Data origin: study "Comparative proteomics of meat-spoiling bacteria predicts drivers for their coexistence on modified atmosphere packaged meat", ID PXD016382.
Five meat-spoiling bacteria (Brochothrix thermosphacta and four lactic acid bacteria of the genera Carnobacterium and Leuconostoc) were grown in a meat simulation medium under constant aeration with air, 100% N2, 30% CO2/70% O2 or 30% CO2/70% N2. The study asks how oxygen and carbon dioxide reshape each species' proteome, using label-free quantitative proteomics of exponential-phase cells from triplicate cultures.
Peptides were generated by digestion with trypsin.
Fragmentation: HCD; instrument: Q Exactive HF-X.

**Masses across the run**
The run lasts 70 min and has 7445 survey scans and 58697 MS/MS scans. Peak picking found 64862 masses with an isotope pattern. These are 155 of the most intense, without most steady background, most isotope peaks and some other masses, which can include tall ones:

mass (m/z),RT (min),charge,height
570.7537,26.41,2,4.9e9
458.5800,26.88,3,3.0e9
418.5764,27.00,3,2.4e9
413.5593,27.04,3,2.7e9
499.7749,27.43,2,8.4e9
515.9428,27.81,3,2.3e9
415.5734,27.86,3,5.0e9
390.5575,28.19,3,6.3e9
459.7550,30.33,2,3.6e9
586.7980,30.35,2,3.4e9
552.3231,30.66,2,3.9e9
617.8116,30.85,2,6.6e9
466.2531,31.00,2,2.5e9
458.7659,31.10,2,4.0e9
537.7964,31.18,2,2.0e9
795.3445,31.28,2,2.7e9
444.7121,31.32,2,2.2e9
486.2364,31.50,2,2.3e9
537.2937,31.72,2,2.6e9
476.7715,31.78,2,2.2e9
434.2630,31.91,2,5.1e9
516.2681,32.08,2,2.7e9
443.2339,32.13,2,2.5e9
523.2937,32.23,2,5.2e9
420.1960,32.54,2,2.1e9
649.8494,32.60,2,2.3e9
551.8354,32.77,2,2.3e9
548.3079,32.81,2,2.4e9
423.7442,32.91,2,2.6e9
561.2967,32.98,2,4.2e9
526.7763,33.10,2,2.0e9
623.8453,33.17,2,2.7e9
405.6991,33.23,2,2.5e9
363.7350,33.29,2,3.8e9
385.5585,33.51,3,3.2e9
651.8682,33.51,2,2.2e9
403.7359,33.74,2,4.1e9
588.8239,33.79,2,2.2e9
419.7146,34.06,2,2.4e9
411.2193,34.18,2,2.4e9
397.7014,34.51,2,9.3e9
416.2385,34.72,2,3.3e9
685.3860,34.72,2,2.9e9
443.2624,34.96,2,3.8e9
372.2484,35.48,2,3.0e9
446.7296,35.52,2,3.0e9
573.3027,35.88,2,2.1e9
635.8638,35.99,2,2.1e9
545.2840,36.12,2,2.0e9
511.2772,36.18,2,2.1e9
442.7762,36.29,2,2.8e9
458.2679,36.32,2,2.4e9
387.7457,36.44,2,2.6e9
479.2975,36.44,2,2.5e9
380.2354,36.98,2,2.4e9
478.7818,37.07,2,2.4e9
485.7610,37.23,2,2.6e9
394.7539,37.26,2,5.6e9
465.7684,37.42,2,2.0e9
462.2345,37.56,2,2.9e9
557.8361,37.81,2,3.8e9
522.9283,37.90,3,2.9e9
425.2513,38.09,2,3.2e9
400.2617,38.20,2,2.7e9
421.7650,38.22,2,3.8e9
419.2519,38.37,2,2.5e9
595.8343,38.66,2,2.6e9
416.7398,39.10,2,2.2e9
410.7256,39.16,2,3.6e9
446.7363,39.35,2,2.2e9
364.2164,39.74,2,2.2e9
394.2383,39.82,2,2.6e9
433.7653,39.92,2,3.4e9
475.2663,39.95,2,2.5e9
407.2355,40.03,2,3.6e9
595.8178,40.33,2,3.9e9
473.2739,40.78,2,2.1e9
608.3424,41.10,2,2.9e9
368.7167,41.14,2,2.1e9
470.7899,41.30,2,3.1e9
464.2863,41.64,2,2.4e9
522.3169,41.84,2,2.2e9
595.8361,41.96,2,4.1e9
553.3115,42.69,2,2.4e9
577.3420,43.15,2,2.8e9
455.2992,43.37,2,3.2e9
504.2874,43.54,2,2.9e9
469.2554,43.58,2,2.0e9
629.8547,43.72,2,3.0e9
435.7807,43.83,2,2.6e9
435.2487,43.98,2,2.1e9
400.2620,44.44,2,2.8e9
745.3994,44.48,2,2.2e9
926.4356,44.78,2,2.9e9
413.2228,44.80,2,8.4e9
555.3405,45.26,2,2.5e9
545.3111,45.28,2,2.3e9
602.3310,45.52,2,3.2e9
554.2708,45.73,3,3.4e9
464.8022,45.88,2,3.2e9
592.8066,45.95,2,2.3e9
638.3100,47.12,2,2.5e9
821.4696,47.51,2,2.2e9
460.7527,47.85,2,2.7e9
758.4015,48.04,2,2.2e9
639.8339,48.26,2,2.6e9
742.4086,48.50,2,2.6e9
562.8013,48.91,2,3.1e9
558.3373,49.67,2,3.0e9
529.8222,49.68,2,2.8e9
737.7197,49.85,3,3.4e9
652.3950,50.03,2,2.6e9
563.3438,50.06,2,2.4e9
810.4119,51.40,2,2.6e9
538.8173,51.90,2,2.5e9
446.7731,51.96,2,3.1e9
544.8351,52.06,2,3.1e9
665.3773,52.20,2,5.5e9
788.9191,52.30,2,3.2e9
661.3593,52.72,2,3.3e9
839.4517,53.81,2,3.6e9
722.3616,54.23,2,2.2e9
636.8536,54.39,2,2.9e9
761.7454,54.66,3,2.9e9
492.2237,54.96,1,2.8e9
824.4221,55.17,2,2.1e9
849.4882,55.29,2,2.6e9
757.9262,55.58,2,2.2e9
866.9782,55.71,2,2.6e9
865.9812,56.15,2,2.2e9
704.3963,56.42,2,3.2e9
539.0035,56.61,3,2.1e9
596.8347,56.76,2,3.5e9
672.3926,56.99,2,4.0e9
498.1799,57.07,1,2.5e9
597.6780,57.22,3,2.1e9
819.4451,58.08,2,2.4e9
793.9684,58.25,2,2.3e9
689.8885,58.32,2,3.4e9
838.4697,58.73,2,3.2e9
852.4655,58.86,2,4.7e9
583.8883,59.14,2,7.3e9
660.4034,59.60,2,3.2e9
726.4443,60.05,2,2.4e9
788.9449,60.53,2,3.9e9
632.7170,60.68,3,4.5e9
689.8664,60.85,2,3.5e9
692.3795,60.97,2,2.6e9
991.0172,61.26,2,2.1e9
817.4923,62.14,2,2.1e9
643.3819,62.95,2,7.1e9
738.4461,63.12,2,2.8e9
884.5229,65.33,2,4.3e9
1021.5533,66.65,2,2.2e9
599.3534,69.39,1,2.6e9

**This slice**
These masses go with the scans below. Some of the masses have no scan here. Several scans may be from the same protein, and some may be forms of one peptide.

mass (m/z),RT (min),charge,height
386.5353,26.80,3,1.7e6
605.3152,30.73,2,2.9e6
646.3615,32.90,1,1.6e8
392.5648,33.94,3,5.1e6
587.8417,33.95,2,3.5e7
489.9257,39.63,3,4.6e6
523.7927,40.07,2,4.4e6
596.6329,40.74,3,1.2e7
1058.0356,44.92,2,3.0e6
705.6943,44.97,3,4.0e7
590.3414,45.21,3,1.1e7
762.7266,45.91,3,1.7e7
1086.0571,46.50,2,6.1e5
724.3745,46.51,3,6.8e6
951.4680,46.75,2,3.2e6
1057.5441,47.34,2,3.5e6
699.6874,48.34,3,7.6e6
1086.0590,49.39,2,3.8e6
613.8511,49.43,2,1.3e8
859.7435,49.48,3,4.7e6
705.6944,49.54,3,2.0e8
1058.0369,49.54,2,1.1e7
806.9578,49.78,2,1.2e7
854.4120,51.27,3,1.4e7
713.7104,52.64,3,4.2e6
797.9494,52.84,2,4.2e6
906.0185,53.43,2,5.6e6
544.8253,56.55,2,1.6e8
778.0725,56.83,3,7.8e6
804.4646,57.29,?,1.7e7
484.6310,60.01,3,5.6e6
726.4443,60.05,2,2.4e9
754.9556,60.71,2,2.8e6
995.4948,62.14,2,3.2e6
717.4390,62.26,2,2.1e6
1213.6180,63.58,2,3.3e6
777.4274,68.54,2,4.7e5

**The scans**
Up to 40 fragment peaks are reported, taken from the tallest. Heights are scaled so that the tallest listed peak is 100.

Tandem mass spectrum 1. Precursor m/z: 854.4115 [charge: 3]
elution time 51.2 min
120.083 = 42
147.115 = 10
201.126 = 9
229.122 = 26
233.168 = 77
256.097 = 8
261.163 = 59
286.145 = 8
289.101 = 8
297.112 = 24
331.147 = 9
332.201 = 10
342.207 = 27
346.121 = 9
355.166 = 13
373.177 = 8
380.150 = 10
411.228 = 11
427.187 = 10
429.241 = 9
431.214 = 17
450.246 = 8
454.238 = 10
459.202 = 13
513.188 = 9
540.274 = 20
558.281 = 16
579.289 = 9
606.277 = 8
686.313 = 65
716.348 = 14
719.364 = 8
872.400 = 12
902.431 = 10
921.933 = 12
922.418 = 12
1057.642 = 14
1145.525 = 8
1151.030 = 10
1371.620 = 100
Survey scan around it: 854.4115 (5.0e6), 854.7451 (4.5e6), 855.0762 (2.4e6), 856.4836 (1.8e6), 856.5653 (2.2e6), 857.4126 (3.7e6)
Match: LFAGC[Carbamidomethyl]GIVADSVPENEWHETAMK (99%)
Identified fragments: [(120.083, "F immonium"), (147.115, "y1+"), (233.168, "a2+"), (261.163, "b2+"), (286.145, "internal VAD"), (289.101, "internal AGC[Carbamidomethyl]"), (331.147, "internal C[Carbamidomethyl]GI"), (332.201, "b3+"), (346.121, "internal AGC[Carbamidomethyl]G"), (373.177, "internal VADS"), (450.246, "y4+"), (579.289, "y5+"), (606.277, "b6+"), (686.313, "y11++"), (716.348, "y6+"), (719.364, "b7+"), (872.400, "y15++"), (902.431, "y7+"), (921.933, "y16++"), (1145.525, "y9+"), (1151.030, "y21++"), (1371.620, "y11+")]

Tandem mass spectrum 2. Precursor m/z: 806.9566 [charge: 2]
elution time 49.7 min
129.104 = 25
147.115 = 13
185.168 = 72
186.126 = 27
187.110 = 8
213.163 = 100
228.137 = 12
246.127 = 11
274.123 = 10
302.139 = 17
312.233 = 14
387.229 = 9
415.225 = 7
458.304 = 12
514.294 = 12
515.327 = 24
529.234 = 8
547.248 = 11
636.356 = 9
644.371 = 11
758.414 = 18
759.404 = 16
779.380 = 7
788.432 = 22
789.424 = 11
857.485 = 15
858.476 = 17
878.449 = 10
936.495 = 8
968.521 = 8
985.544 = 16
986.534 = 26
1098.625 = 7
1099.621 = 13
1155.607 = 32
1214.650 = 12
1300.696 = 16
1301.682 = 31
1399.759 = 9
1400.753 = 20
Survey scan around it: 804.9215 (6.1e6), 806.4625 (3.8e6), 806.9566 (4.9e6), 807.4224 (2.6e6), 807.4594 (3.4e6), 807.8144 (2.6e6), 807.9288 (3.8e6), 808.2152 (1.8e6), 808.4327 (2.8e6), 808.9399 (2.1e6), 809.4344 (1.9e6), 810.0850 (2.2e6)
Match: LVVSDIQ[Deamidated]VNEGPTLK (55%); or LVVSDIQVN[Deamidated]EGPTLK (40%)
Identified fragments (first sequence): [(129.104, "y1-H2O+"), (147.115, "y1+"), (185.168, "a2+"), (187.110, "internal VS"), (213.163, "b2+"), (302.139, "internal VSD"), (312.233, "b3+"), (415.225, "internal VSDI"), (458.304, "y4+"), (514.294, "b5+"), (515.327, "y5+"), (644.371, "y6+"), (758.414, "y7+"), (857.485, "y8+"), (968.521, "y9-H2O+"), (986.534, "y9+"), (1099.621, "y10+"), (1155.607, "b11+"), (1214.650, "y11+"), (1301.682, "y12+"), (1400.753, "y13+")]

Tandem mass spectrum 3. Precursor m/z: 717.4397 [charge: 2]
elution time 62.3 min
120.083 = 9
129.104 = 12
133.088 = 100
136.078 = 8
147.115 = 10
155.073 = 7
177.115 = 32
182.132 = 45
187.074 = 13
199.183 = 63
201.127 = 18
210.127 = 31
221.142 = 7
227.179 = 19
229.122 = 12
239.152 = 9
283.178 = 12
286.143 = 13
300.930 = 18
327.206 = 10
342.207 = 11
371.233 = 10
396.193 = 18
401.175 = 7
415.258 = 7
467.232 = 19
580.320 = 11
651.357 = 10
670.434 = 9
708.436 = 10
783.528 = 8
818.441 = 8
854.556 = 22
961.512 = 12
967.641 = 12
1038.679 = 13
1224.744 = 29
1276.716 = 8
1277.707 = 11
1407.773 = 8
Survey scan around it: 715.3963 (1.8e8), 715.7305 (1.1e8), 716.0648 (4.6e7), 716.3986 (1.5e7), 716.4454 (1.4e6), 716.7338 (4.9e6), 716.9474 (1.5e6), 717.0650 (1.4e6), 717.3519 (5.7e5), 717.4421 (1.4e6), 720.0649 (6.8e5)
Match: no reliable match

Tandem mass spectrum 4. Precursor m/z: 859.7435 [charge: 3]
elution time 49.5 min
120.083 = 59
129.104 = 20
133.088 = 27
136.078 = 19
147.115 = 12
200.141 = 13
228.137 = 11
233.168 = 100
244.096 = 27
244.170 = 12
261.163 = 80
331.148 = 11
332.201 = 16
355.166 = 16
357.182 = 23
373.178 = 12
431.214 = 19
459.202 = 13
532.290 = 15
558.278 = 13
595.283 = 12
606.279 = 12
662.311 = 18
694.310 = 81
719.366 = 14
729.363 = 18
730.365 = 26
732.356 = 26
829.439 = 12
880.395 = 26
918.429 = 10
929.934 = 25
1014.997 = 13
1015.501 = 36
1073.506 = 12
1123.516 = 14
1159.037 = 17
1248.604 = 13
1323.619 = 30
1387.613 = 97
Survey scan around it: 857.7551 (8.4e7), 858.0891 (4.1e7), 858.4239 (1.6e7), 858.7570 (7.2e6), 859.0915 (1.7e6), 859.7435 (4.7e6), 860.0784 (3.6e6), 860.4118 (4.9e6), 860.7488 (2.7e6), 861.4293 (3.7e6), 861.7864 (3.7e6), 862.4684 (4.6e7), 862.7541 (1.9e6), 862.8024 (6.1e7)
Compared with scan 1, this peptide measures about 16.00 Da heavier. The peaks in common include scan 1's b2+, b3+, b6+, b7+ and y1+. Moved by the same mass, divided by the ion's charge: scan 1's y5+ to 595.283, y7+ to 918.429, y11+ to 1387.613, y11++ to 694.310, y15++ to 880.395.
Match: LFAGC[Carbamidomethyl]GIVADSVPENEWHETAM[Oxidation]K (90%)
Identified fragments: [(120.083, "F immonium"), (129.104, "y1-H2O+"), (147.115, "y1+"), (233.168, "a2+"), (244.096, "internal EN"), (261.163, "b2+"), (331.148, "internal C[Carbamidomethyl]GI"), (332.201, "b3+"), (373.178, "internal VADS"), (595.283, "y5+"), (606.279, "b6+"), (662.311, "y11-CH4SO++"), (694.310, "y11++"), (719.366, "b7+"), (880.395, "y15++"), (918.429, "y7+"), (929.934, "y16++"), (1123.516, "y20++"), (1159.037, "y21++"), (1323.619, "y11-CH4SO+"), (1387.613, "y11+")]

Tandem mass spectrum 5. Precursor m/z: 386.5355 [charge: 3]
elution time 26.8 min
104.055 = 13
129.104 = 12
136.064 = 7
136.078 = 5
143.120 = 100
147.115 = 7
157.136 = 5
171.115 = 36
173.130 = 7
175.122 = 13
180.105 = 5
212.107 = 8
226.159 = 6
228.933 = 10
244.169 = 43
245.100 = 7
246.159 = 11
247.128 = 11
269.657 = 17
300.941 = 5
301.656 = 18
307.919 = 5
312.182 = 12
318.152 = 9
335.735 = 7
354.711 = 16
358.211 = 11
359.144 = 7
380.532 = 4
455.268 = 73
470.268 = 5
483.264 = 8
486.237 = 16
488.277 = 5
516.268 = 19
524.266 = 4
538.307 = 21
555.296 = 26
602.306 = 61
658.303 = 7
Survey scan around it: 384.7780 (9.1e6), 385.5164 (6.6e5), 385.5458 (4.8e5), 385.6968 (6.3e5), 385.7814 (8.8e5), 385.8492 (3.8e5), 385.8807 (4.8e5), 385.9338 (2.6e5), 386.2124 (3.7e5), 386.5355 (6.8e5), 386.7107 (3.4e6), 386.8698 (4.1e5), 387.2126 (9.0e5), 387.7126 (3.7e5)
Match: RVEMSPT[Dehydrated]EAR (20%); or RVEMSPTE[Dehydrated]AR (15%)
Identified fragments (first sequence): [(104.055, "M immonium"), (175.122, "y1+"), (246.159, "y2+"), (380.532, "p-H2O+++"), (516.268, "b4+"), (555.296, "y5+")]

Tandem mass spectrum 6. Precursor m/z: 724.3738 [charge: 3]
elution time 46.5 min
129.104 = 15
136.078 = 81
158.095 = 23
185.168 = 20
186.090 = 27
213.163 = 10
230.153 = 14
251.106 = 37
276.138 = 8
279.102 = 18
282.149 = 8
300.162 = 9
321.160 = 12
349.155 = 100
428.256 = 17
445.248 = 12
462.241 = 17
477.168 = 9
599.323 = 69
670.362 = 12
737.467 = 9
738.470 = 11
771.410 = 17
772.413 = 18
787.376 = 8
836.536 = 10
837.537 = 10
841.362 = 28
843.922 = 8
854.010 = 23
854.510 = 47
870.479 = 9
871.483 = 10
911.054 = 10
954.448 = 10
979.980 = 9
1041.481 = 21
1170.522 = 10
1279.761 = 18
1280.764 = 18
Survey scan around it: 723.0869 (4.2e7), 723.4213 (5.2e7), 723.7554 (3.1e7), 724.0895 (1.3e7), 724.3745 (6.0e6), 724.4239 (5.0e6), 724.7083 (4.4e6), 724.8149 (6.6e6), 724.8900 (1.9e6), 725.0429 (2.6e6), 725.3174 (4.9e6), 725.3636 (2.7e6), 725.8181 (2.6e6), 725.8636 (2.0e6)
Match: VLNSAIANAEH[Carbamidomethyl]NYDLDINK (25%)
Identified fragments: [(136.078, "Y immonium"), (185.168, "a2+"), (213.163, "b2+"), (787.376, "y13++"), (843.922, "y14++"), (979.980, "y17++")]

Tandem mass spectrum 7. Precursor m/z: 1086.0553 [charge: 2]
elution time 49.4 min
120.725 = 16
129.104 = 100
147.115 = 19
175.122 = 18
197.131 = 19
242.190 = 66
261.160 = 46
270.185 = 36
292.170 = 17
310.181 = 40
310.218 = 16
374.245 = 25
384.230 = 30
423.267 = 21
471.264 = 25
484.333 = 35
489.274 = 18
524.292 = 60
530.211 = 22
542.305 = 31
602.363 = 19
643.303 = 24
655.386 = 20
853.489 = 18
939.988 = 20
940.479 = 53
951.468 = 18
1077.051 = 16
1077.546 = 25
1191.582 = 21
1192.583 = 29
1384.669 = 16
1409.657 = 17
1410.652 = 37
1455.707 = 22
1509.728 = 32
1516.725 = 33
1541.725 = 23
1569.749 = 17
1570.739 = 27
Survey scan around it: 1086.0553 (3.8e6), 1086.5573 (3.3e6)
Match: [Carbamidomethyl]-VLNSAIANAEHNYDLDINK (70%)
Identified fragments: [(129.104, "a1+"), (147.115, "y1+"), (242.190, "a2+"), (261.160, "y2+"), (270.185, "b2+"), (374.245, "y3+"), (384.230, "b3+"), (471.264, "b4+"), (489.274, "y4+"), (524.292, "b5-H2O+"), (530.211, "internal HNYD"), (542.305, "b5+"), (602.363, "y5+"), (655.386, "b6+"), (951.468, "y17++"), (1077.051, "p-H2O++"), (1077.546, "p-NH3++"), (1516.725, "y13+"), (1569.749, "b14+")]

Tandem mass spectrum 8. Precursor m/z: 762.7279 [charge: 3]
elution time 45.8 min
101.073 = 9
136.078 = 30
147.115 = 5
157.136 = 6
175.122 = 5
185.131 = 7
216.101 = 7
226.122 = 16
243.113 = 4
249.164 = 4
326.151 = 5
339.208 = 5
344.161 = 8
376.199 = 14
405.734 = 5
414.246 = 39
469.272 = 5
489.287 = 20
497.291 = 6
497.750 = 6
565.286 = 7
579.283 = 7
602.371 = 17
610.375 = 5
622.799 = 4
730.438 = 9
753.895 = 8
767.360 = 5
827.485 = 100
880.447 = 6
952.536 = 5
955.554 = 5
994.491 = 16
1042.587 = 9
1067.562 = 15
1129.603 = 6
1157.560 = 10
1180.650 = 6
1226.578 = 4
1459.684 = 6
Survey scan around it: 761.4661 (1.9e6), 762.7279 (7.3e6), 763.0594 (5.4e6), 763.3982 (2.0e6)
Match: LAGLC[Carbamidomethyl]HDLNYSSQPQILSNR (99%)
Identified fragments: [(101.073, "Q immonium"), (136.078, "Y immonium"), (157.136, "a2+"), (175.122, "y1+"), (185.131, "b2+"), (216.101, "internal SQ"), (226.122, "internal QP"), (339.208, "internal PQI"), (376.199, "y3+"), (405.734, "y7-NH3++"), (414.246, "y7++"), (469.272, "y8-H2O++"), (489.287, "y4+"), (497.750, "b9++"), (579.283, "b10++"), (602.371, "y5+"), (622.799, "b11++"), (730.438, "y6+"), (767.360, "b7+"), (827.485, "y7+"), (880.447, "b8+"), (955.554, "y8+"), (994.491, "b9+"), (1042.587, "y9+"), (1129.603, "y10+"), (1157.560, "b10+"), (1226.578, "b11-H2O+"), (1459.684, "b13+")]

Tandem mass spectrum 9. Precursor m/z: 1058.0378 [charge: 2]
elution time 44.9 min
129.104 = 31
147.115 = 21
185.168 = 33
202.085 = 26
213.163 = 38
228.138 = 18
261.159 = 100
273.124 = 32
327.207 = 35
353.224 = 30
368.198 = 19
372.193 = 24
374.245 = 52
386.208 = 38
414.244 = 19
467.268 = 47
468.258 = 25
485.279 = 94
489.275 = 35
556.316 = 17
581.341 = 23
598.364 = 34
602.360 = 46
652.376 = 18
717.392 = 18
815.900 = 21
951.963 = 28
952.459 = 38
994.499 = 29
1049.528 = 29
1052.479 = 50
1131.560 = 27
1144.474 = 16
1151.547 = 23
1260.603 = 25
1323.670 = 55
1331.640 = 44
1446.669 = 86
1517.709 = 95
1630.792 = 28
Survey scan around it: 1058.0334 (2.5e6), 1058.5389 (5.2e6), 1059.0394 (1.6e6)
Match: VLNSAIAN[Deamidated]AEHNYDLDINK (99%)
Identified fragments: [(129.104, "y1-H2O+"), (147.115, "y1+"), (185.168, "a2+"), (202.085, "internal NS"), (213.163, "b2+"), (228.138, "internal LN"), (261.159, "y2+"), (273.124, "internal NSA"), (327.207, "b3+"), (374.245, "y3+"), (386.208, "internal LNSA"), (414.244, "b4+"), (467.268, "b5-H2O+"), (485.279, "b5+"), (489.275, "y4+"), (581.341, "b6-NH3+"), (598.364, "b6+"), (602.360, "y5+"), (652.376, "b7-NH3+"), (717.392, "y6+"), (815.900, "y14++"), (951.963, "y17++"), (952.459, "y17++ 13C"), (994.499, "y8+"), (1049.528, "p-NH3++"), (1131.560, "y9+"), (1260.603, "y10+"), (1331.640, "y11+"), (1446.669, "y12+"), (1517.709, "y13+"), (1630.792, "y14+")]

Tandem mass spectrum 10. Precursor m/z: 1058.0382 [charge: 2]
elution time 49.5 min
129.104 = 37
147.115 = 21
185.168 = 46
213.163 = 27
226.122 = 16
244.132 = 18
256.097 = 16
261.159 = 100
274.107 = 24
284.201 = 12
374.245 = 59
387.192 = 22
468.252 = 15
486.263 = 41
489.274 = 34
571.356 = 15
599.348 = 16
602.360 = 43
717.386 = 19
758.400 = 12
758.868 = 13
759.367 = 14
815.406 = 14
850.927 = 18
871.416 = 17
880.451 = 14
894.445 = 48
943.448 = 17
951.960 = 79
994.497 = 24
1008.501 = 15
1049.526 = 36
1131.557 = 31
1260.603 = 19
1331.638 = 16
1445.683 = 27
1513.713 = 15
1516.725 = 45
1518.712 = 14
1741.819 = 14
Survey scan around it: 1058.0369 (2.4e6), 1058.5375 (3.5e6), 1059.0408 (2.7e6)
Same precursor as scan 9, but 5 min later. A modification may sit on another residue here, which would move the fragments between the two sites. Shared peaks include that scan's y4+, y5+, y6+, y8+, y9+, y10+, y11+ and y17++.
Match: VLN[Deamidated]SAIANAEHNYDLDINK (99%)
Identified fragments: [(129.104, "y1-H2O+"), (147.115, "y1+"), (185.168, "a2+"), (213.163, "b2+"), (244.132, "y2-NH3+"), (256.097, "internal N[Deamidated]SA-H2O"), (261.159, "y2+"), (274.107, "internal N[Deamidated]SA"), (374.245, "y3+"), (387.192, "internal LN[Deamidated]SA"), (468.252, "b5-H2O+"), (486.263, "b5+"), (489.274, "y4+"), (571.356, "a6+"), (599.348, "b6+"), (602.360, "y5+"), (717.386, "y6+"), (758.868, "y13++"), (759.367, "y13++ 13C"), (815.406, "y14++"), (850.927, "y15++"), (871.416, "b16++"), (880.451, "y7+"), (894.445, "y16++"), (943.448, "y17-NH3++"), (951.960, "y17++"), (994.497, "y8+"), (1008.501, "y18++"), (1049.526, "p-NH3++"), (1131.557, "y9+"), (1260.603, "y10+"), (1331.638, "y11+"), (1445.683, "y12+"), (1513.713, "b14+"), (1516.725, "y13+"), (1741.819, "b16+")]

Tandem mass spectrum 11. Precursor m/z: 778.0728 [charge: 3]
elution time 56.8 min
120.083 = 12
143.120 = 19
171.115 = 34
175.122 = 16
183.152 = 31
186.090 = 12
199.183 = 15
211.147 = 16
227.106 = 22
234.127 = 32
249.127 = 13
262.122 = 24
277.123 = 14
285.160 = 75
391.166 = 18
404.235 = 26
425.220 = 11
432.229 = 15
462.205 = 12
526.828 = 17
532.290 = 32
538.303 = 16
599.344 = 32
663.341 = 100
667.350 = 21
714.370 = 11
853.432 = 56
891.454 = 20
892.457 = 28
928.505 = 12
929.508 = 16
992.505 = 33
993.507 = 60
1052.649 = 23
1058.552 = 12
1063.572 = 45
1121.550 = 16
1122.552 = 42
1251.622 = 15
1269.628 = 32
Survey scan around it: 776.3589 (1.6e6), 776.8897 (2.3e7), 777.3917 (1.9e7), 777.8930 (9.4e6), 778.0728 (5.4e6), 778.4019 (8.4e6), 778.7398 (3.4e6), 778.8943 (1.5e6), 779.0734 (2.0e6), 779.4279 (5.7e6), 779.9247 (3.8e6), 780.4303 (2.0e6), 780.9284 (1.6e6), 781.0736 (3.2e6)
Match: ILTTHLGMDEGTPIWEISYR (90%)
Identified fragments: [(175.122, "y1+"), (199.183, "a2+"), (425.220, "y3+"), (532.290, "y8++"), (538.303, "y4+"), (667.350, "y5+"), (853.432, "y6+"), (1063.572, "y8+"), (1251.622, "b12-H2O+"), (1269.628, "b12+")]
Apparently also in the isolation window: VANFETLDPLM[Oxidation]MR (2+), giving b2+ 171.115, b3+ 285.160, b4+ 432.229, y5+ 663.341, y7+ 891.454, y8+ 992.505, y9+ 1121.550

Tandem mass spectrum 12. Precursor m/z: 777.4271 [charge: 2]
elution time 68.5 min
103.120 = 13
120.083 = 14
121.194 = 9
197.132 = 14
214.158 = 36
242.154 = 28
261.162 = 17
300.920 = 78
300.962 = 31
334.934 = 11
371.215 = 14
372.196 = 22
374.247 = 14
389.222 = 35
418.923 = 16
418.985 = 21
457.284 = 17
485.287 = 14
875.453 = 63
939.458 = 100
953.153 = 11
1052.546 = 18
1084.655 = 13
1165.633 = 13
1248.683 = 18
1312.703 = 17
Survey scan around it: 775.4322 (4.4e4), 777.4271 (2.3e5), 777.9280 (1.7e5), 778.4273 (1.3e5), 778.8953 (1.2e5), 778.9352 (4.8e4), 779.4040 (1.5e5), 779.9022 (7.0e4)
Match: QLFLLPELM[Oxidation]FMR (50%); or QLFLLPELMFM[Oxidation]R (40%)
Identified fragments (first sequence): [(120.083, "F immonium"), (214.158, "a2+"), (242.154, "b2+"), (261.162, "internal LF"), (371.215, "b3-H2O+"), (372.196, "b3-NH3+"), (374.247, "internal LFL"), (389.222, "b3+"), (485.287, "b4-NH3+"), (875.453, "y7-CH4SO+"), (939.458, "y7+"), (1052.546, "y8+"), (1165.633, "y9+"), (1248.683, "b10+"), (1312.703, "y10+")]

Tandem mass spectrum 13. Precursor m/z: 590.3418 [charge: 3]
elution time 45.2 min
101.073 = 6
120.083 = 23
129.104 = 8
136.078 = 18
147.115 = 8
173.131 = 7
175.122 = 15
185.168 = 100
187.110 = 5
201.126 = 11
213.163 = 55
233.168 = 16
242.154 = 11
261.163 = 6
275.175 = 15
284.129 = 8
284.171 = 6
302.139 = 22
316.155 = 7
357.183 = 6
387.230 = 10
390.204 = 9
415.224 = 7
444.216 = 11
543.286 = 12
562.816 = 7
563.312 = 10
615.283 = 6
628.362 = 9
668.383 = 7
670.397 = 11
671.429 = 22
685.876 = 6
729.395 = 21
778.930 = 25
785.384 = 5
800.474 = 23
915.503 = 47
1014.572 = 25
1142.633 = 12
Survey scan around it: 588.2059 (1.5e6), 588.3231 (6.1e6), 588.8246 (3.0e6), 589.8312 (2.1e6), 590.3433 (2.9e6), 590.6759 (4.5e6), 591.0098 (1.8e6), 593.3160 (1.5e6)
Match: LVVSDIQVN[Deamidated]EGPTLKR (99%)
Identified fragments: [(101.073, "Q immonium"), (175.122, "y1+"), (185.168, "a2+"), (187.110, "internal VS"), (213.163, "b2+"), (242.154, "internal IQ"), (284.129, "internal EGP"), (302.139, "internal VSD"), (316.155, "internal SDI"), (357.183, "internal DIQ"), (415.224, "internal VSDI"), (444.216, "internal SDIQ"), (562.816, "y10-H2O++"), (563.312, "y10-NH3++"), (628.362, "y11++"), (671.429, "y6+"), (685.876, "y12++"), (729.395, "y13++"), (778.930, "y14++"), (800.474, "y7+"), (915.503, "y8+"), (1014.572, "y9+"), (1142.633, "y10+")]

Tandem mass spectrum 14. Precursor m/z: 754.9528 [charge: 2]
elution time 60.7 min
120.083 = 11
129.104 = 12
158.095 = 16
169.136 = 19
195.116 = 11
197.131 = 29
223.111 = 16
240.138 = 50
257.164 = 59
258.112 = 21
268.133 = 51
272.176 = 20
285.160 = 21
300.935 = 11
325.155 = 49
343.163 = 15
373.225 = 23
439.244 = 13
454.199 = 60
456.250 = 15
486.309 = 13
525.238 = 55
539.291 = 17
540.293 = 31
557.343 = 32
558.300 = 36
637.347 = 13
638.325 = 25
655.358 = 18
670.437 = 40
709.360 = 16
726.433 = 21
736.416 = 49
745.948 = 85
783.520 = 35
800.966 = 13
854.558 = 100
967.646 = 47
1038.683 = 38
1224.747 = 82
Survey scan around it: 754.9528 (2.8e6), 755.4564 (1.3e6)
Match: unassigned

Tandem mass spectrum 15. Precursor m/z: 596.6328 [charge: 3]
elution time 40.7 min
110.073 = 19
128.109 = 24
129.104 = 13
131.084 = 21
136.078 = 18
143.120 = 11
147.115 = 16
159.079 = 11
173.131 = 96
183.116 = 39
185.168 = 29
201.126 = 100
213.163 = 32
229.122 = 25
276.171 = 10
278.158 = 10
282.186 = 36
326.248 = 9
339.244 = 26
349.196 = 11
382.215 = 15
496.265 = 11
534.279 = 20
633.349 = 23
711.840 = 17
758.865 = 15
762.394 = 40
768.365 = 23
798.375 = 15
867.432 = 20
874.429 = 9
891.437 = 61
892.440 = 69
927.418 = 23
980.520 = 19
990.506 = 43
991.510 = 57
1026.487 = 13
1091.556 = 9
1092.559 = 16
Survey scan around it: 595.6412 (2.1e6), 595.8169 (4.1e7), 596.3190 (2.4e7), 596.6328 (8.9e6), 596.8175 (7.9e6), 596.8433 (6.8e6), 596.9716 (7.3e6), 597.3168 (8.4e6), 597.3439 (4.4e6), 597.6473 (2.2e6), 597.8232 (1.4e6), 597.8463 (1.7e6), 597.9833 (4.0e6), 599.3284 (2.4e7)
Match: SAIANAEHNYDLDINK (40%)
Identified fragments: [(110.073, "H immonium"), (131.084, "y2++"), (136.078, "Y immonium"), (147.115, "y1+"), (159.079, "b2+"), (758.865, "y13++")]

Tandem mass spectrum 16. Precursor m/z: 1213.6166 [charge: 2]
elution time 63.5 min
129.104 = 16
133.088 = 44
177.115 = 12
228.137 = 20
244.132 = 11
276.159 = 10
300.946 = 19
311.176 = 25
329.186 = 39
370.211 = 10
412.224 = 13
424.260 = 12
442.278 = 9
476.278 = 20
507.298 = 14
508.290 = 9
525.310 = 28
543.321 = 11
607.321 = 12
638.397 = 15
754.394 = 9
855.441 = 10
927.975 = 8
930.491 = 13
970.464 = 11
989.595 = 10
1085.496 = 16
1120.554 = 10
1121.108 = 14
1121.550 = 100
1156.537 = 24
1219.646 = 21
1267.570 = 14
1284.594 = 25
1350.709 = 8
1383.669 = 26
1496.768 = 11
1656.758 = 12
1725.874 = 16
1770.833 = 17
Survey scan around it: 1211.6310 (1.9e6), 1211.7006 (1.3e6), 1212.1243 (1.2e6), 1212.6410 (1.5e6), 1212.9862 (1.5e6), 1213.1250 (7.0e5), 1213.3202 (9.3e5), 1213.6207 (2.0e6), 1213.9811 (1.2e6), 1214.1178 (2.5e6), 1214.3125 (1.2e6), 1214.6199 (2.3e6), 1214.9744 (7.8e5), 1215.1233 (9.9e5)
Match: LNTLTINC[Carbamidomethyl]IVQADDTFMSIEK (99%)
Identified fragments: [(129.104, "y1-H2O+"), (228.137, "b2+"), (276.159, "y2+"), (311.176, "b3-H2O+"), (329.186, "b3+"), (424.260, "b4-H2O+"), (476.278, "y4+"), (525.310, "b5-H2O+"), (543.321, "b5+"), (607.321, "y5+"), (638.397, "b6-H2O+"), (754.394, "y6+"), (855.441, "y7+"), (930.491, "b8+"), (970.464, "y8+"), (1085.496, "y9+"), (1156.537, "y10+"), (1267.570, "y11-NH3+"), (1284.594, "y11+"), (1383.669, "y12+"), (1770.833, "y15+")]

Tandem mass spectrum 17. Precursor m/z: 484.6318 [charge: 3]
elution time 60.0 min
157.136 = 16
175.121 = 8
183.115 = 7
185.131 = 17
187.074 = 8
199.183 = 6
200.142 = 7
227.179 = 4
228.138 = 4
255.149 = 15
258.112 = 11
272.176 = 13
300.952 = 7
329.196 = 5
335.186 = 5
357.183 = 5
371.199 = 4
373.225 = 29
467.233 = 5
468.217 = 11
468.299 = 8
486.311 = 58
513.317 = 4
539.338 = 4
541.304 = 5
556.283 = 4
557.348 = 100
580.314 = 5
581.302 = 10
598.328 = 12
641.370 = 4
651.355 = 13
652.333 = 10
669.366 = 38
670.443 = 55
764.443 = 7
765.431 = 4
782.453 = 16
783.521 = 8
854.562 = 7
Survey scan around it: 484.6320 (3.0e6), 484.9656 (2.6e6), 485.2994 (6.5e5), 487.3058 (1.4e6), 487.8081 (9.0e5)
Match: QVGEAIAILALTPR (99%)
Identified fragments: [(157.136, "internal AI-CO"), (175.121, "y1+"), (185.131, "internal AI"), (187.074, "internal GE"), (199.183, "internal IL-CO"), (200.142, "a2+"), (227.179, "internal IL"), (228.138, "b2+"), (255.149, "y2-NH3+"), (258.112, "internal GEA"), (272.176, "y2+"), (357.183, "internal VGEA"), (371.199, "internal GEAI"), (373.225, "y3+"), (467.233, "b5-H2O+"), (468.217, "b5-NH3+"), (468.299, "y4-H2O+"), (486.311, "y4+"), (539.338, "y5-H2O+"), (557.348, "y5+"), (580.314, "b6-H2O+"), (581.302, "b6-NH3+"), (598.328, "b6+"), (641.370, "a7+"), (651.355, "b7-H2O+"), (652.333, "b7-NH3+"), (669.366, "b7+"), (764.443, "b8-H2O+"), (765.431, "b8-NH3+"), (782.453, "b8+"), (783.521, "y7+"), (854.562, "y8+")]

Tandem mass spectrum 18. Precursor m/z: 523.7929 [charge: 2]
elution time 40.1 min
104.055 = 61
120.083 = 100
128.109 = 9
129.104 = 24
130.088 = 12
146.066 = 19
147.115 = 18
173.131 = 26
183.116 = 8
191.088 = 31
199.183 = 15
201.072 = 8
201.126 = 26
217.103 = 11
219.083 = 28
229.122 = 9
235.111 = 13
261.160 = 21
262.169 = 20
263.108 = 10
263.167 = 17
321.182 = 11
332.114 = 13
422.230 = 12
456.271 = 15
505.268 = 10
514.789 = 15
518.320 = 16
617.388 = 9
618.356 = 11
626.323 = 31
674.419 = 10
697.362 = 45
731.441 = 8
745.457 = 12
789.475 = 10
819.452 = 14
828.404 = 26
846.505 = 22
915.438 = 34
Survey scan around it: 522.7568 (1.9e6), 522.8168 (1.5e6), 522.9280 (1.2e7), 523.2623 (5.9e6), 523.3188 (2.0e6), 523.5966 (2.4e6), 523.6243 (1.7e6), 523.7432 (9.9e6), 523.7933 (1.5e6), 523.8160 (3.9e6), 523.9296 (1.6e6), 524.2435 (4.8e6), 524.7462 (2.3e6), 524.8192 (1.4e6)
Match: QETAVFVPR (65%); or EWLISDKR (15%)
Identified fragments (first sequence): [(120.083, "F immonium"), (514.789, "p-H2O++"), (617.388, "y5+"), (789.475, "y7+")]

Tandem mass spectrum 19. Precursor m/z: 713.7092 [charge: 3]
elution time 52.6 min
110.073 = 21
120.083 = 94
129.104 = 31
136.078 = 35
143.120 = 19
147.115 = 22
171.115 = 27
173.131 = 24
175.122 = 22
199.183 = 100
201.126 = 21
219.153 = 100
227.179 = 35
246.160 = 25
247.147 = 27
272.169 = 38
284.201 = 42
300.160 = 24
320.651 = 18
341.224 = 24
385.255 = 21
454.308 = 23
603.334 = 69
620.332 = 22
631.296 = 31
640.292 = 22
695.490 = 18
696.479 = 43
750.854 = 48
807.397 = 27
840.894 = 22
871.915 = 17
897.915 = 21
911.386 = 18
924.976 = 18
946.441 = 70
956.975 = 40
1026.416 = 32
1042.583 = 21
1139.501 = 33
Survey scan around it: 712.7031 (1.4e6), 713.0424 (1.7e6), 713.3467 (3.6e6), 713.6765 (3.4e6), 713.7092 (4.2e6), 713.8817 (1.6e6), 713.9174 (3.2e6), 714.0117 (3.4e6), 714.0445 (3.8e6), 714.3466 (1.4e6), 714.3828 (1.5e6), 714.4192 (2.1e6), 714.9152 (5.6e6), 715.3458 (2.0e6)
Match: IIGLELGADDYM[Oxidation]TKPFSPR (90%)
Identified fragments: [(120.083, "F immonium"), (136.078, "Y immonium"), (143.120, "internal IG-CO"), (171.115, "internal IG"), (175.122, "y1+"), (199.183, "a2+"), (227.179, "b2+"), (284.201, "b3+"), (300.160, "internal GLE"), (603.334, "y5+"), (750.854, "y13++"), (807.397, "y14++"), (871.915, "y15++"), (924.976, "y17-CH4SO++"), (956.975, "y17++")]

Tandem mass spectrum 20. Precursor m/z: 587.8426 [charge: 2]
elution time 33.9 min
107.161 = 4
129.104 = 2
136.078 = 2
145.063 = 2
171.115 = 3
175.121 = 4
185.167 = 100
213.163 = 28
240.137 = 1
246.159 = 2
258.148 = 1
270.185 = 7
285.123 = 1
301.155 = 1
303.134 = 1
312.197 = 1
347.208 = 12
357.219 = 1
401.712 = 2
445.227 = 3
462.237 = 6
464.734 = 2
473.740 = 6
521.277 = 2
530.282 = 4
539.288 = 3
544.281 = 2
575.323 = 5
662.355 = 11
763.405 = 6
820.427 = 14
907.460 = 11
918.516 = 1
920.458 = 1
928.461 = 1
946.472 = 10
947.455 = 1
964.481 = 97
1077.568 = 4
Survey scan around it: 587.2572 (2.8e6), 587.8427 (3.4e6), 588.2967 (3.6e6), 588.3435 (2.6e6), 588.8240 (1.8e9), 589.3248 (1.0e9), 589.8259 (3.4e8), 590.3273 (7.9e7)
Match: KQETAVFVPR (60%)
Identified fragments: [(175.121, "y1+"), (240.137, "b2-NH3+"), (918.516, "y8+")]

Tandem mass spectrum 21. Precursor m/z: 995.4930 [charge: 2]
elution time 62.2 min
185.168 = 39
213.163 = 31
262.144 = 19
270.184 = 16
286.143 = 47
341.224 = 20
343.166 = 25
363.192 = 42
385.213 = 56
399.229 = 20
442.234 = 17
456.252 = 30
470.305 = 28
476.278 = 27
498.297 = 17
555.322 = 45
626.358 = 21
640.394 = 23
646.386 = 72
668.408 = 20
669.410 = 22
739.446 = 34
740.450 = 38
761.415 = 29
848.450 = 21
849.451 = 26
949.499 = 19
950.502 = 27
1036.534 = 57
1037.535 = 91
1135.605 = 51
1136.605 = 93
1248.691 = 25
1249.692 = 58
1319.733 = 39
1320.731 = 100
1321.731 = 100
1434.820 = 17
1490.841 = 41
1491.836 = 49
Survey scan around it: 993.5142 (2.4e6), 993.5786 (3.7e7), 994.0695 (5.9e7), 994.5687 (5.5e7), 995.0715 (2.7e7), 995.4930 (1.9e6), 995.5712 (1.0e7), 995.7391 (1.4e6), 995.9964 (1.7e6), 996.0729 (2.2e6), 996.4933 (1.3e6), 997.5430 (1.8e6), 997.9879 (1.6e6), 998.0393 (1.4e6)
Match: none found

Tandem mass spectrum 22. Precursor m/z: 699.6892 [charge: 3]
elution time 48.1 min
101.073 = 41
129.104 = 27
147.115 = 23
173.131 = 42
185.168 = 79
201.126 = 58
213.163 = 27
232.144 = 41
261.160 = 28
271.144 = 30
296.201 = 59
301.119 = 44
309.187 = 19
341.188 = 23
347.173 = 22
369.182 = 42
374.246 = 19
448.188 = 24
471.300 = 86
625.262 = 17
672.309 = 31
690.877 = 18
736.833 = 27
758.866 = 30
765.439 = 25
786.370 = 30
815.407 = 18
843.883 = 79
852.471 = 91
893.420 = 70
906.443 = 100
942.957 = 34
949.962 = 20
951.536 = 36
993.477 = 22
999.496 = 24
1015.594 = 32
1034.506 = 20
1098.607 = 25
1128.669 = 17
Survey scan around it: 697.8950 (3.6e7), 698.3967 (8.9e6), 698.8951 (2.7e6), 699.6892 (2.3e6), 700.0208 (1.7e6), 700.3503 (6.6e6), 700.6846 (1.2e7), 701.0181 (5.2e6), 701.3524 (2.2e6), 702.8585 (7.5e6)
Match: VLN[Ammonia-loss]SAIANAEHNYDLDINK (35%)
Identified fragments: [(129.104, "y1-H2O+"), (147.115, "y1+"), (185.168, "a2+"), (213.163, "b2+"), (261.160, "y2+"), (374.246, "y3+"), (758.866, "y13++"), (815.407, "y14++"), (942.957, "y17++"), (999.496, "y18++")]

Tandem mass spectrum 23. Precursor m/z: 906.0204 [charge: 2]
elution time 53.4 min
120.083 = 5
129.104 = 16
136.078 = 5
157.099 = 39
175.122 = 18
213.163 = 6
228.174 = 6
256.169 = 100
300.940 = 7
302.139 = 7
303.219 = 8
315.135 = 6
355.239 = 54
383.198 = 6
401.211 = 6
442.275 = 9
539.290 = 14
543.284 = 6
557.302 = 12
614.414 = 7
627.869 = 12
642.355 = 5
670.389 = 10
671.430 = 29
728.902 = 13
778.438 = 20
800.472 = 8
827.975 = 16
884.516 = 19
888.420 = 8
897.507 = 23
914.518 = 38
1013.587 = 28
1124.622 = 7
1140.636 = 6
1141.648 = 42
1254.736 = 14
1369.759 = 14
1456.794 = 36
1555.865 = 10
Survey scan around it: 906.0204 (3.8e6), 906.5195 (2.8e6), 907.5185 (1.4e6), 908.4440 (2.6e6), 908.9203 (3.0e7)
Against scan 13, the neutral mass is about 42.02 Da heavier. Recurring here: scan 13's y1+, y6+ and y7+.
Match: [Carbamyl]-LVVSDIQVNEGPTLKR (90%)
Identified fragments: [(129.104, "a1+"), (157.099, "b1+"), (175.122, "y1+"), (228.174, "a2+"), (256.169, "b2+"), (302.139, "internal VSD"), (303.219, "y2+"), (355.239, "b3+"), (401.211, "internal VVSD"), (442.275, "b4+"), (539.290, "b5-H2O+"), (557.302, "b5+"), (627.869, "y11++"), (670.389, "b6+"), (671.430, "y6+"), (728.902, "y13++"), (778.438, "y14++"), (800.472, "y7+"), (827.975, "y15++"), (914.518, "y8+"), (1013.587, "y9+"), (1124.622, "y10-NH3+"), (1141.648, "y10+"), (1254.736, "y11+"), (1369.759, "y12+"), (1456.794, "y13+"), (1555.865, "y14+")]

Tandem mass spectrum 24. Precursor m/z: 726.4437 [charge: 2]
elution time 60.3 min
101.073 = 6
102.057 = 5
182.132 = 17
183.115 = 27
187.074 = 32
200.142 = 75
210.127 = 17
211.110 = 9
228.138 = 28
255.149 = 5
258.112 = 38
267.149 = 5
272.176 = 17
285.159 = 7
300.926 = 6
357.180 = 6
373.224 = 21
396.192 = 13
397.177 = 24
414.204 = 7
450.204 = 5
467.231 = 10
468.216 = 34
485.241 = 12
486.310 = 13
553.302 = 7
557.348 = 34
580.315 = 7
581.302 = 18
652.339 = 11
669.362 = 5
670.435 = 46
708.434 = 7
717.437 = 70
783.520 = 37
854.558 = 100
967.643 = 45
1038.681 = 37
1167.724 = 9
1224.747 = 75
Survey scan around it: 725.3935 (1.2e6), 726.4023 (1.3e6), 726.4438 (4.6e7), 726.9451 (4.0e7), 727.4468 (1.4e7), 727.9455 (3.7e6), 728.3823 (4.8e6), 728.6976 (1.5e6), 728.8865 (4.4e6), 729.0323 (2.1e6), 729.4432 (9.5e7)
The same neutral mass as scan 17, in a different charge state and at about the same time. The peaks in common include scan 17's b2+, b7+, y2+, y3+, y4+, y5+, y7+ and y8+.
Match: QVGEAIAILALTPR (99%)
Identified fragments: [(101.073, "a1+"), (102.057, "E immonium"), (187.074, "internal GE"), (200.142, "a2+"), (210.127, "b2-H2O+"), (211.110, "b2-NH3+"), (228.138, "b2+"), (255.149, "y2-NH3+"), (258.112, "internal GEA"), (267.149, "b3-H2O+"), (272.176, "y2+"), (285.159, "b3+"), (357.180, "internal VGEA"), (373.224, "y3+"), (396.192, "b4-H2O+"), (397.177, "b4-NH3+"), (414.204, "b4+"), (467.231, "b5-H2O+"), (468.216, "b5-NH3+"), (485.241, "b5+"), (486.310, "y4+"), (557.348, "y5+"), (580.315, "b6-H2O+"), (581.302, "b6-NH3+"), (652.339, "b7-NH3+"), (669.362, "b7+"), (670.435, "y6+"), (717.437, "p-H2O++"), (783.520, "y7+"), (854.558, "y8+"), (967.643, "y9+"), (1038.681, "y10+"), (1167.724, "y11+"), (1224.747, "y12+")]

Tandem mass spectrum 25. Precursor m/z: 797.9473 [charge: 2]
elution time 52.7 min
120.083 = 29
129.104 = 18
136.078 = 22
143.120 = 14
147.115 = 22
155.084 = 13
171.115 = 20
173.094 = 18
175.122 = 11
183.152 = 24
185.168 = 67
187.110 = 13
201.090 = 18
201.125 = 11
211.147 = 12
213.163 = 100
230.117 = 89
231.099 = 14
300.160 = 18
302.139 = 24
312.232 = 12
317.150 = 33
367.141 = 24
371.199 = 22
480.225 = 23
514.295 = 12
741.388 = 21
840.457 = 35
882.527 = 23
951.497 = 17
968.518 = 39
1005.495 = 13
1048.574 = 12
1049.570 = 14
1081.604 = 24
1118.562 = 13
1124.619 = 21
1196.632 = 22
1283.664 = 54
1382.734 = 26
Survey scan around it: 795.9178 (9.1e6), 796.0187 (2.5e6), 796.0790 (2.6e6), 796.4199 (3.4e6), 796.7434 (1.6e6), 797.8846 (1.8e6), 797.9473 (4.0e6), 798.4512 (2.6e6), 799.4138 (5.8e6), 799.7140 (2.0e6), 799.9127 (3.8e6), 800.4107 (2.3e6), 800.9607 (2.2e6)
Relative to scan 13, this peptide measures about 174.12 Da lighter. Recurring here: scan 13's b2+. Moved by the same mass: scan 13's y8+ to 741.388 (y7+ here), y9+ to 840.457 (y8+ here), y10+ to 968.518 (y9+ here).
Match: LVVSDIQVN[Ammonia-loss]EGPTLK (70%)
Identified fragments: [(129.104, "y1-H2O+"), (147.115, "y1+"), (155.084, "internal GP"), (185.168, "a2+"), (187.110, "internal VS"), (213.163, "b2+"), (302.139, "internal VSD"), (312.232, "b3+"), (371.199, "y7++"), (514.295, "b5+"), (741.388, "y7+"), (840.457, "y8+"), (951.497, "y9-NH3+"), (968.518, "y9+"), (1081.604, "y10+"), (1196.632, "y11+"), (1283.664, "y12+"), (1382.734, "y13+")]

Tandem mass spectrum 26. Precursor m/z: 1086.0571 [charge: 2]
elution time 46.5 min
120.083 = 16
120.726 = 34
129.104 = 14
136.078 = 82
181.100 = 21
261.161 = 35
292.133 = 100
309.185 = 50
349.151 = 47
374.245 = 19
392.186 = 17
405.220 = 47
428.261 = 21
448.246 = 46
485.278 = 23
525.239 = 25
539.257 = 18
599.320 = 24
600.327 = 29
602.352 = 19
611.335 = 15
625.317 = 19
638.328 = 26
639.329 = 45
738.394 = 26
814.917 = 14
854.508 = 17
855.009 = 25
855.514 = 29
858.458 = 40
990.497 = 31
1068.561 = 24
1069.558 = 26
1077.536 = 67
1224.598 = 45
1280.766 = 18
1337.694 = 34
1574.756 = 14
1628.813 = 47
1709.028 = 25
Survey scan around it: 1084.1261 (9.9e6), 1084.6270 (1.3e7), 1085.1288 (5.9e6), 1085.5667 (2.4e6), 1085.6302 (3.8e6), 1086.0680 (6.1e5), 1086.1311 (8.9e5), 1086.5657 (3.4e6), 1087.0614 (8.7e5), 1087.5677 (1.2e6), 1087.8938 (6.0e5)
Match: VLNSAIANAEH[Carbamidomethyl]NYDLDINK (25%)
Identified fragments: [(136.078, "Y immonium"), (261.161, "y2+"), (374.245, "y3+"), (485.278, "b5+"), (602.352, "y5+"), (1077.536, "p-NH3++")]

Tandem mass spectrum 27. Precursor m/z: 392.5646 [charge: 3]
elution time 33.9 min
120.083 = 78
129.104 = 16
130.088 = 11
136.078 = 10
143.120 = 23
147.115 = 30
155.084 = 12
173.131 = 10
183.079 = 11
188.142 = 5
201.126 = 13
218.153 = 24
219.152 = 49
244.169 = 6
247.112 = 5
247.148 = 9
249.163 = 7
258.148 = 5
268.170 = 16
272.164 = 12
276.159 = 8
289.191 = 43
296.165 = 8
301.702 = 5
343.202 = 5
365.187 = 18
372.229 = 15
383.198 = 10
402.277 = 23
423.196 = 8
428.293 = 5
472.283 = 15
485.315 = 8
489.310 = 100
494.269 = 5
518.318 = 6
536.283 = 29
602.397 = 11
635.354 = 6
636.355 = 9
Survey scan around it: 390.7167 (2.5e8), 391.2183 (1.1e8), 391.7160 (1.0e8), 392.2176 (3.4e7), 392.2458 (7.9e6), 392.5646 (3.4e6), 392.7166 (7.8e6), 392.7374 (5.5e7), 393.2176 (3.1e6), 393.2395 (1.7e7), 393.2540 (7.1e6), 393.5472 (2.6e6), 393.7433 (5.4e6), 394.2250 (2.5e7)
Match: not identified

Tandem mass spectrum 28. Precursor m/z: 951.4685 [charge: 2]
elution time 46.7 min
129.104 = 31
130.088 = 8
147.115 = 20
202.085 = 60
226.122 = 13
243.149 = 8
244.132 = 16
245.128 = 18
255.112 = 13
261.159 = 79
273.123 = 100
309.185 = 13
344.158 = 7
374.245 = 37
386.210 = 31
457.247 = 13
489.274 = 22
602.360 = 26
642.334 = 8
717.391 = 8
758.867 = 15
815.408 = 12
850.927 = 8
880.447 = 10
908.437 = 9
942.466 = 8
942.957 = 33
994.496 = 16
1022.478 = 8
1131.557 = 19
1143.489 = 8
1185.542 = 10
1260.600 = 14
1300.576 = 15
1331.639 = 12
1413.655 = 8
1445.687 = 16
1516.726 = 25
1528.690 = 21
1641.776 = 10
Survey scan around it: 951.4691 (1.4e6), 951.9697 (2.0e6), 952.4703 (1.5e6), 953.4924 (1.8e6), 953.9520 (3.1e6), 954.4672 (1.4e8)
Compared with scan 9, this peptide measures about 213.14 Da lighter. Recurring here: scan 9's y3+, y4+, y5+, y6+, y8+, y9+, y10+ and y11+.
Match: NSAIANAEHNYDLDINK (99%)
Identified fragments: [(129.104, "y1-H2O+"), (130.088, "y1-NH3+"), (147.115, "y1+"), (202.085, "b2+"), (243.149, "y2-H2O+"), (244.132, "y2-NH3+"), (245.128, "a3+"), (255.112, "b3-H2O+"), (261.159, "y2+"), (273.123, "b3+"), (374.245, "y3+"), (386.210, "b4+"), (457.247, "b5+"), (489.274, "y4+"), (602.360, "y5+"), (642.334, "b7+"), (717.391, "y6+"), (758.867, "y13++"), (815.408, "y14++"), (850.927, "y15++"), (880.447, "y7+"), (908.437, "b9+"), (942.466, "p-H2O++"), (942.957, "p-NH3++"), (994.496, "y8+"), (1022.478, "b10+"), (1131.557, "y9+"), (1185.542, "b11+"), (1260.600, "y10+"), (1300.576, "b12+"), (1331.639, "y11+"), (1413.655, "b13+"), (1445.687, "y12+"), (1516.726, "y13+"), (1528.690, "b14+"), (1641.776, "b15+")]

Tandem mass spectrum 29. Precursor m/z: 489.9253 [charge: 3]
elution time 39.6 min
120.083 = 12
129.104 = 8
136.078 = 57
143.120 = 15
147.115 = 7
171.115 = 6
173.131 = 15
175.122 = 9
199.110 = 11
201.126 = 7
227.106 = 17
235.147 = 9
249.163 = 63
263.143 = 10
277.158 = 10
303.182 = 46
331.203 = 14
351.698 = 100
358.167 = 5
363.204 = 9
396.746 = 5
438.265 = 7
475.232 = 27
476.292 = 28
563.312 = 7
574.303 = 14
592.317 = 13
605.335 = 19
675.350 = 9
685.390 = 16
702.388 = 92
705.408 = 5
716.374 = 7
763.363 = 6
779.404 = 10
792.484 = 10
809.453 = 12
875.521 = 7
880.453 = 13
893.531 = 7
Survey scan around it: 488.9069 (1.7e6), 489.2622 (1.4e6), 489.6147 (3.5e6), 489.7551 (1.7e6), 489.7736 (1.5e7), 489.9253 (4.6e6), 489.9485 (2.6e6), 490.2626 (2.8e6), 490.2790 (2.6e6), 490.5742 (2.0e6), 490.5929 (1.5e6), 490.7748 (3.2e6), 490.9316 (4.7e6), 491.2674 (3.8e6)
Match: QMHPTPALGGFPSK (45%)
Identified fragments: [(120.083, "F immonium"), (147.115, "y1+"), (331.203, "y3+"), (574.303, "y6-H2O+"), (592.317, "y6+"), (763.363, "b7+")]

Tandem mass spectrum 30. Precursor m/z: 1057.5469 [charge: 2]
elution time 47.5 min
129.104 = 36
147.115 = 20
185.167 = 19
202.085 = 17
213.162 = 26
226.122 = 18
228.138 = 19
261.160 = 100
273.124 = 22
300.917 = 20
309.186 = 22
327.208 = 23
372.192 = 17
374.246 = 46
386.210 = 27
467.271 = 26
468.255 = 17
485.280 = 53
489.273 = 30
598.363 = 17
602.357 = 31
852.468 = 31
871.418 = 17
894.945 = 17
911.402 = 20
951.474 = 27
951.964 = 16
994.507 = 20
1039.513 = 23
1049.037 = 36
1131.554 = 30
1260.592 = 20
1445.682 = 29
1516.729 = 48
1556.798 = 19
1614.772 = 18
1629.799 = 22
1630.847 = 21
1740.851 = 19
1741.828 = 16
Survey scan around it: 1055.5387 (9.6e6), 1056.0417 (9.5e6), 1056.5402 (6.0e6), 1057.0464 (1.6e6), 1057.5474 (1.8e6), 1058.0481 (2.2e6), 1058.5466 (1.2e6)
Relative to scan 9, this peptide measures about 0.98 Da lighter. Recurring here: scan 9's y1+, y2+, y3+, y4+, y5+, y8+, y9+ and y10+. Moved by the same mass, divided by the ion's charge: scan 9's y12+ to 1445.682, y13+ to 1516.729, y14+ to 1629.799, y17++ to 951.474.
Match: VLNSAIANAEHNYDLDINK (99%)
Identified fragments: [(129.104, "y1-H2O+"), (147.115, "y1+"), (185.167, "a2+"), (202.085, "internal NS"), (213.162, "b2+"), (228.138, "internal LN"), (261.160, "y2+"), (273.124, "internal NSA"), (327.208, "b3+"), (374.246, "y3+"), (386.210, "internal LNSA"), (467.271, "b5-H2O+"), (468.255, "b5-NH3+"), (485.280, "b5+"), (489.273, "y4+"), (598.363, "b6+"), (602.357, "y5+"), (951.474, "y17++"), (994.507, "y8+"), (1049.037, "p-NH3++"), (1131.554, "y9+"), (1260.592, "y10+"), (1445.682, "y12+"), (1516.729, "y13+"), (1629.799, "y14+"), (1740.851, "b16+")]

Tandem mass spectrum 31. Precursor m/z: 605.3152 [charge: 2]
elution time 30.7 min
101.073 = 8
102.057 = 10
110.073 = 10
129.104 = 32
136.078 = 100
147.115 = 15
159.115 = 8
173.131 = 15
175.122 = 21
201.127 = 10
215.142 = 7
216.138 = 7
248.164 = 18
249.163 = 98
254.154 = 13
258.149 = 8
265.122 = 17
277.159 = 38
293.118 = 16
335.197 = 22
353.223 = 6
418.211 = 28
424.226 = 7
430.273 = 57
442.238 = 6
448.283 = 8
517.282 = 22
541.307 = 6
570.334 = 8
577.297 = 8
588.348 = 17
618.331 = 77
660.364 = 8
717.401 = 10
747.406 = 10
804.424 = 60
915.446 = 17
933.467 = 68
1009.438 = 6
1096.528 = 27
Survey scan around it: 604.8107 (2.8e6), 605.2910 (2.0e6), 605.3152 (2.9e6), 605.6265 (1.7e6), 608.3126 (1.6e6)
Match: IYEGSTEPSVK (99%)
Identified fragments: [(102.057, "E immonium"), (129.104, "y1-H2O+"), (136.078, "Y immonium"), (147.115, "y1+"), (249.163, "a2+"), (265.122, "internal YE-CO"), (277.159, "b2+"), (293.118, "internal YE"), (430.273, "y4+"), (541.307, "y5-H2O+"), (660.364, "y6+"), (747.406, "y7+"), (804.424, "y8+"), (915.446, "y9-H2O+"), (933.467, "y9+"), (1096.528, "y10+")]
Apparently also in the isolation window: SKEQYEEDSVTVQDR (3+), giving y1+ 175.122, b2+ 216.138, y3+ 418.211, y4+ 517.282, y5+ 618.331, y6+ 717.401

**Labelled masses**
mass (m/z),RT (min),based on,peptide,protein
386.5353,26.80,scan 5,RVEMSPT[Dehydrated]EAR (only a guess),"phoP, if the peptide is right"
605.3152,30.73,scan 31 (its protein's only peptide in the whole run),IYEGSTEPSVK,msmX (rests on one peptide)
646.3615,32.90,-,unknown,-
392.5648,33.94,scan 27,unknown,-
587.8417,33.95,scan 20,KQETAVFVPR (uncertain),"Uncharacterized protein (A0A1D2KLT0), if the peptide is right"
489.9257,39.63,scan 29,QMHPTPALGGFPSK (only a guess),"isochorismate synthase (A0A2X0QK95), if the peptide is right"
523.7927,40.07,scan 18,QETAVFVPR (uncertain),"Uncharacterized protein (A0A1D2KLT0), if the peptide is right"
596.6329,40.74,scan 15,SAIANAEHNYDLDINK (only a guess),"rplV, if the peptide is right"
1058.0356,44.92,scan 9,VLNSAIAN[Deamidated]AEHNYDLDINK,rplV
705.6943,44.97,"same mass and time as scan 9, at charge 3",VLNSAIAN[Deamidated]AEHNYDLDINK,rplV
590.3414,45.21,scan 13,LVVSDIQVN[Deamidated]EGPTLKR,rplV
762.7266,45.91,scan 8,LAGLC[Carbamidomethyl]HDLNYSSQPQILSNR,isochorismate synthase (A0A2X0QK95)
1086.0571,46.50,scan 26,VLNSAIANAEH[Carbamidomethyl]NYDLDINK (only a guess),"rplV, if the peptide is right"
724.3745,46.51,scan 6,VLNSAIANAEH[Carbamidomethyl]NYDLDINK (only a guess),"rplV, if the peptide is right"
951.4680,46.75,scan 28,NSAIANAEHNYDLDINK,rplV
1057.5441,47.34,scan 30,VLNSAIANAEHNYDLDINK,rplV
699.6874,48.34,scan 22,VLN[Ammonia-loss]SAIANAEHNYDLDINK (only a guess),"rplV, if the peptide is right"
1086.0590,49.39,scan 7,[Carbamidomethyl]-VLNSAIANAEHNYDLDINK (uncertain),"rplV, if the peptide is right"
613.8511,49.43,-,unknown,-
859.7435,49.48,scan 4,LFAGC[Carbamidomethyl]GIVADSVPENEWHETAM[Oxidation]K,isochorismate synthase (A0A2X0QK95)
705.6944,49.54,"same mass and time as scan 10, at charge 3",VLN[Deamidated]SAIANAEHNYDLDINK,rplV
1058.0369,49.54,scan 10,VLN[Deamidated]SAIANAEHNYDLDINK,rplV
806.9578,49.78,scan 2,LVVSDIQ[Deamidated]VNEGPTLK (site uncertain),rplV
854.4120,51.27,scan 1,LFAGC[Carbamidomethyl]GIVADSVPENEWHETAMK,isochorismate synthase (A0A2X0QK95)
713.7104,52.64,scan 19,IIGLELGADDYM[Oxidation]TKPFSPR,phoP
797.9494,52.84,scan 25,LVVSDIQVN[Ammonia-loss]EGPTLK (uncertain),"rplV, if the peptide is right"
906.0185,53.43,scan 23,[Carbamyl]-LVVSDIQVNEGPTLKR,rplV
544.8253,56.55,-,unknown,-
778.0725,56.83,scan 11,ILTTHLGMDEGTPIWEISYR,Uncharacterized protein (A0A1D2KLT0)
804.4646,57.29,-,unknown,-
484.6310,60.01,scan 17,QVGEAIAILALTPR,rplV
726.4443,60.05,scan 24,QVGEAIAILALTPR,rplV
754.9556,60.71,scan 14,unknown,-
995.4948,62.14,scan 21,unknown,-
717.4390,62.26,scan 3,unknown,-
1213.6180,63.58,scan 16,LNTLTINC[Carbamidomethyl]IVQADDTFMSIEK,isochorismate synthase (A0A2X0QK95)
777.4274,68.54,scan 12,QLFLLPELM[Oxidation]FMR (site uncertain),isochorismate synthase (A0A2X0QK95)

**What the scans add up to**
- Scans 1, 4, 8, 12 and 16: 4 peptides of isochorismate synthase (BTBSAS_240019, A0A2X0QK95). These scans cover residues 151-162, 166-186, 346-365 and 451-473 of its 491 residues. Scan 29 may belong here too.
- Scans 2, 9, 10, 13, 17, 23, 24, 28 and 30: 5 peptides of Large ribosomal subunit protein uL22 (rplV, A0A1D2LCI4). These scans cover residues 32-45 and 54-88 of its 114 residues. Scans 6, 7, 15, 22, 25 and 26 may belong here too.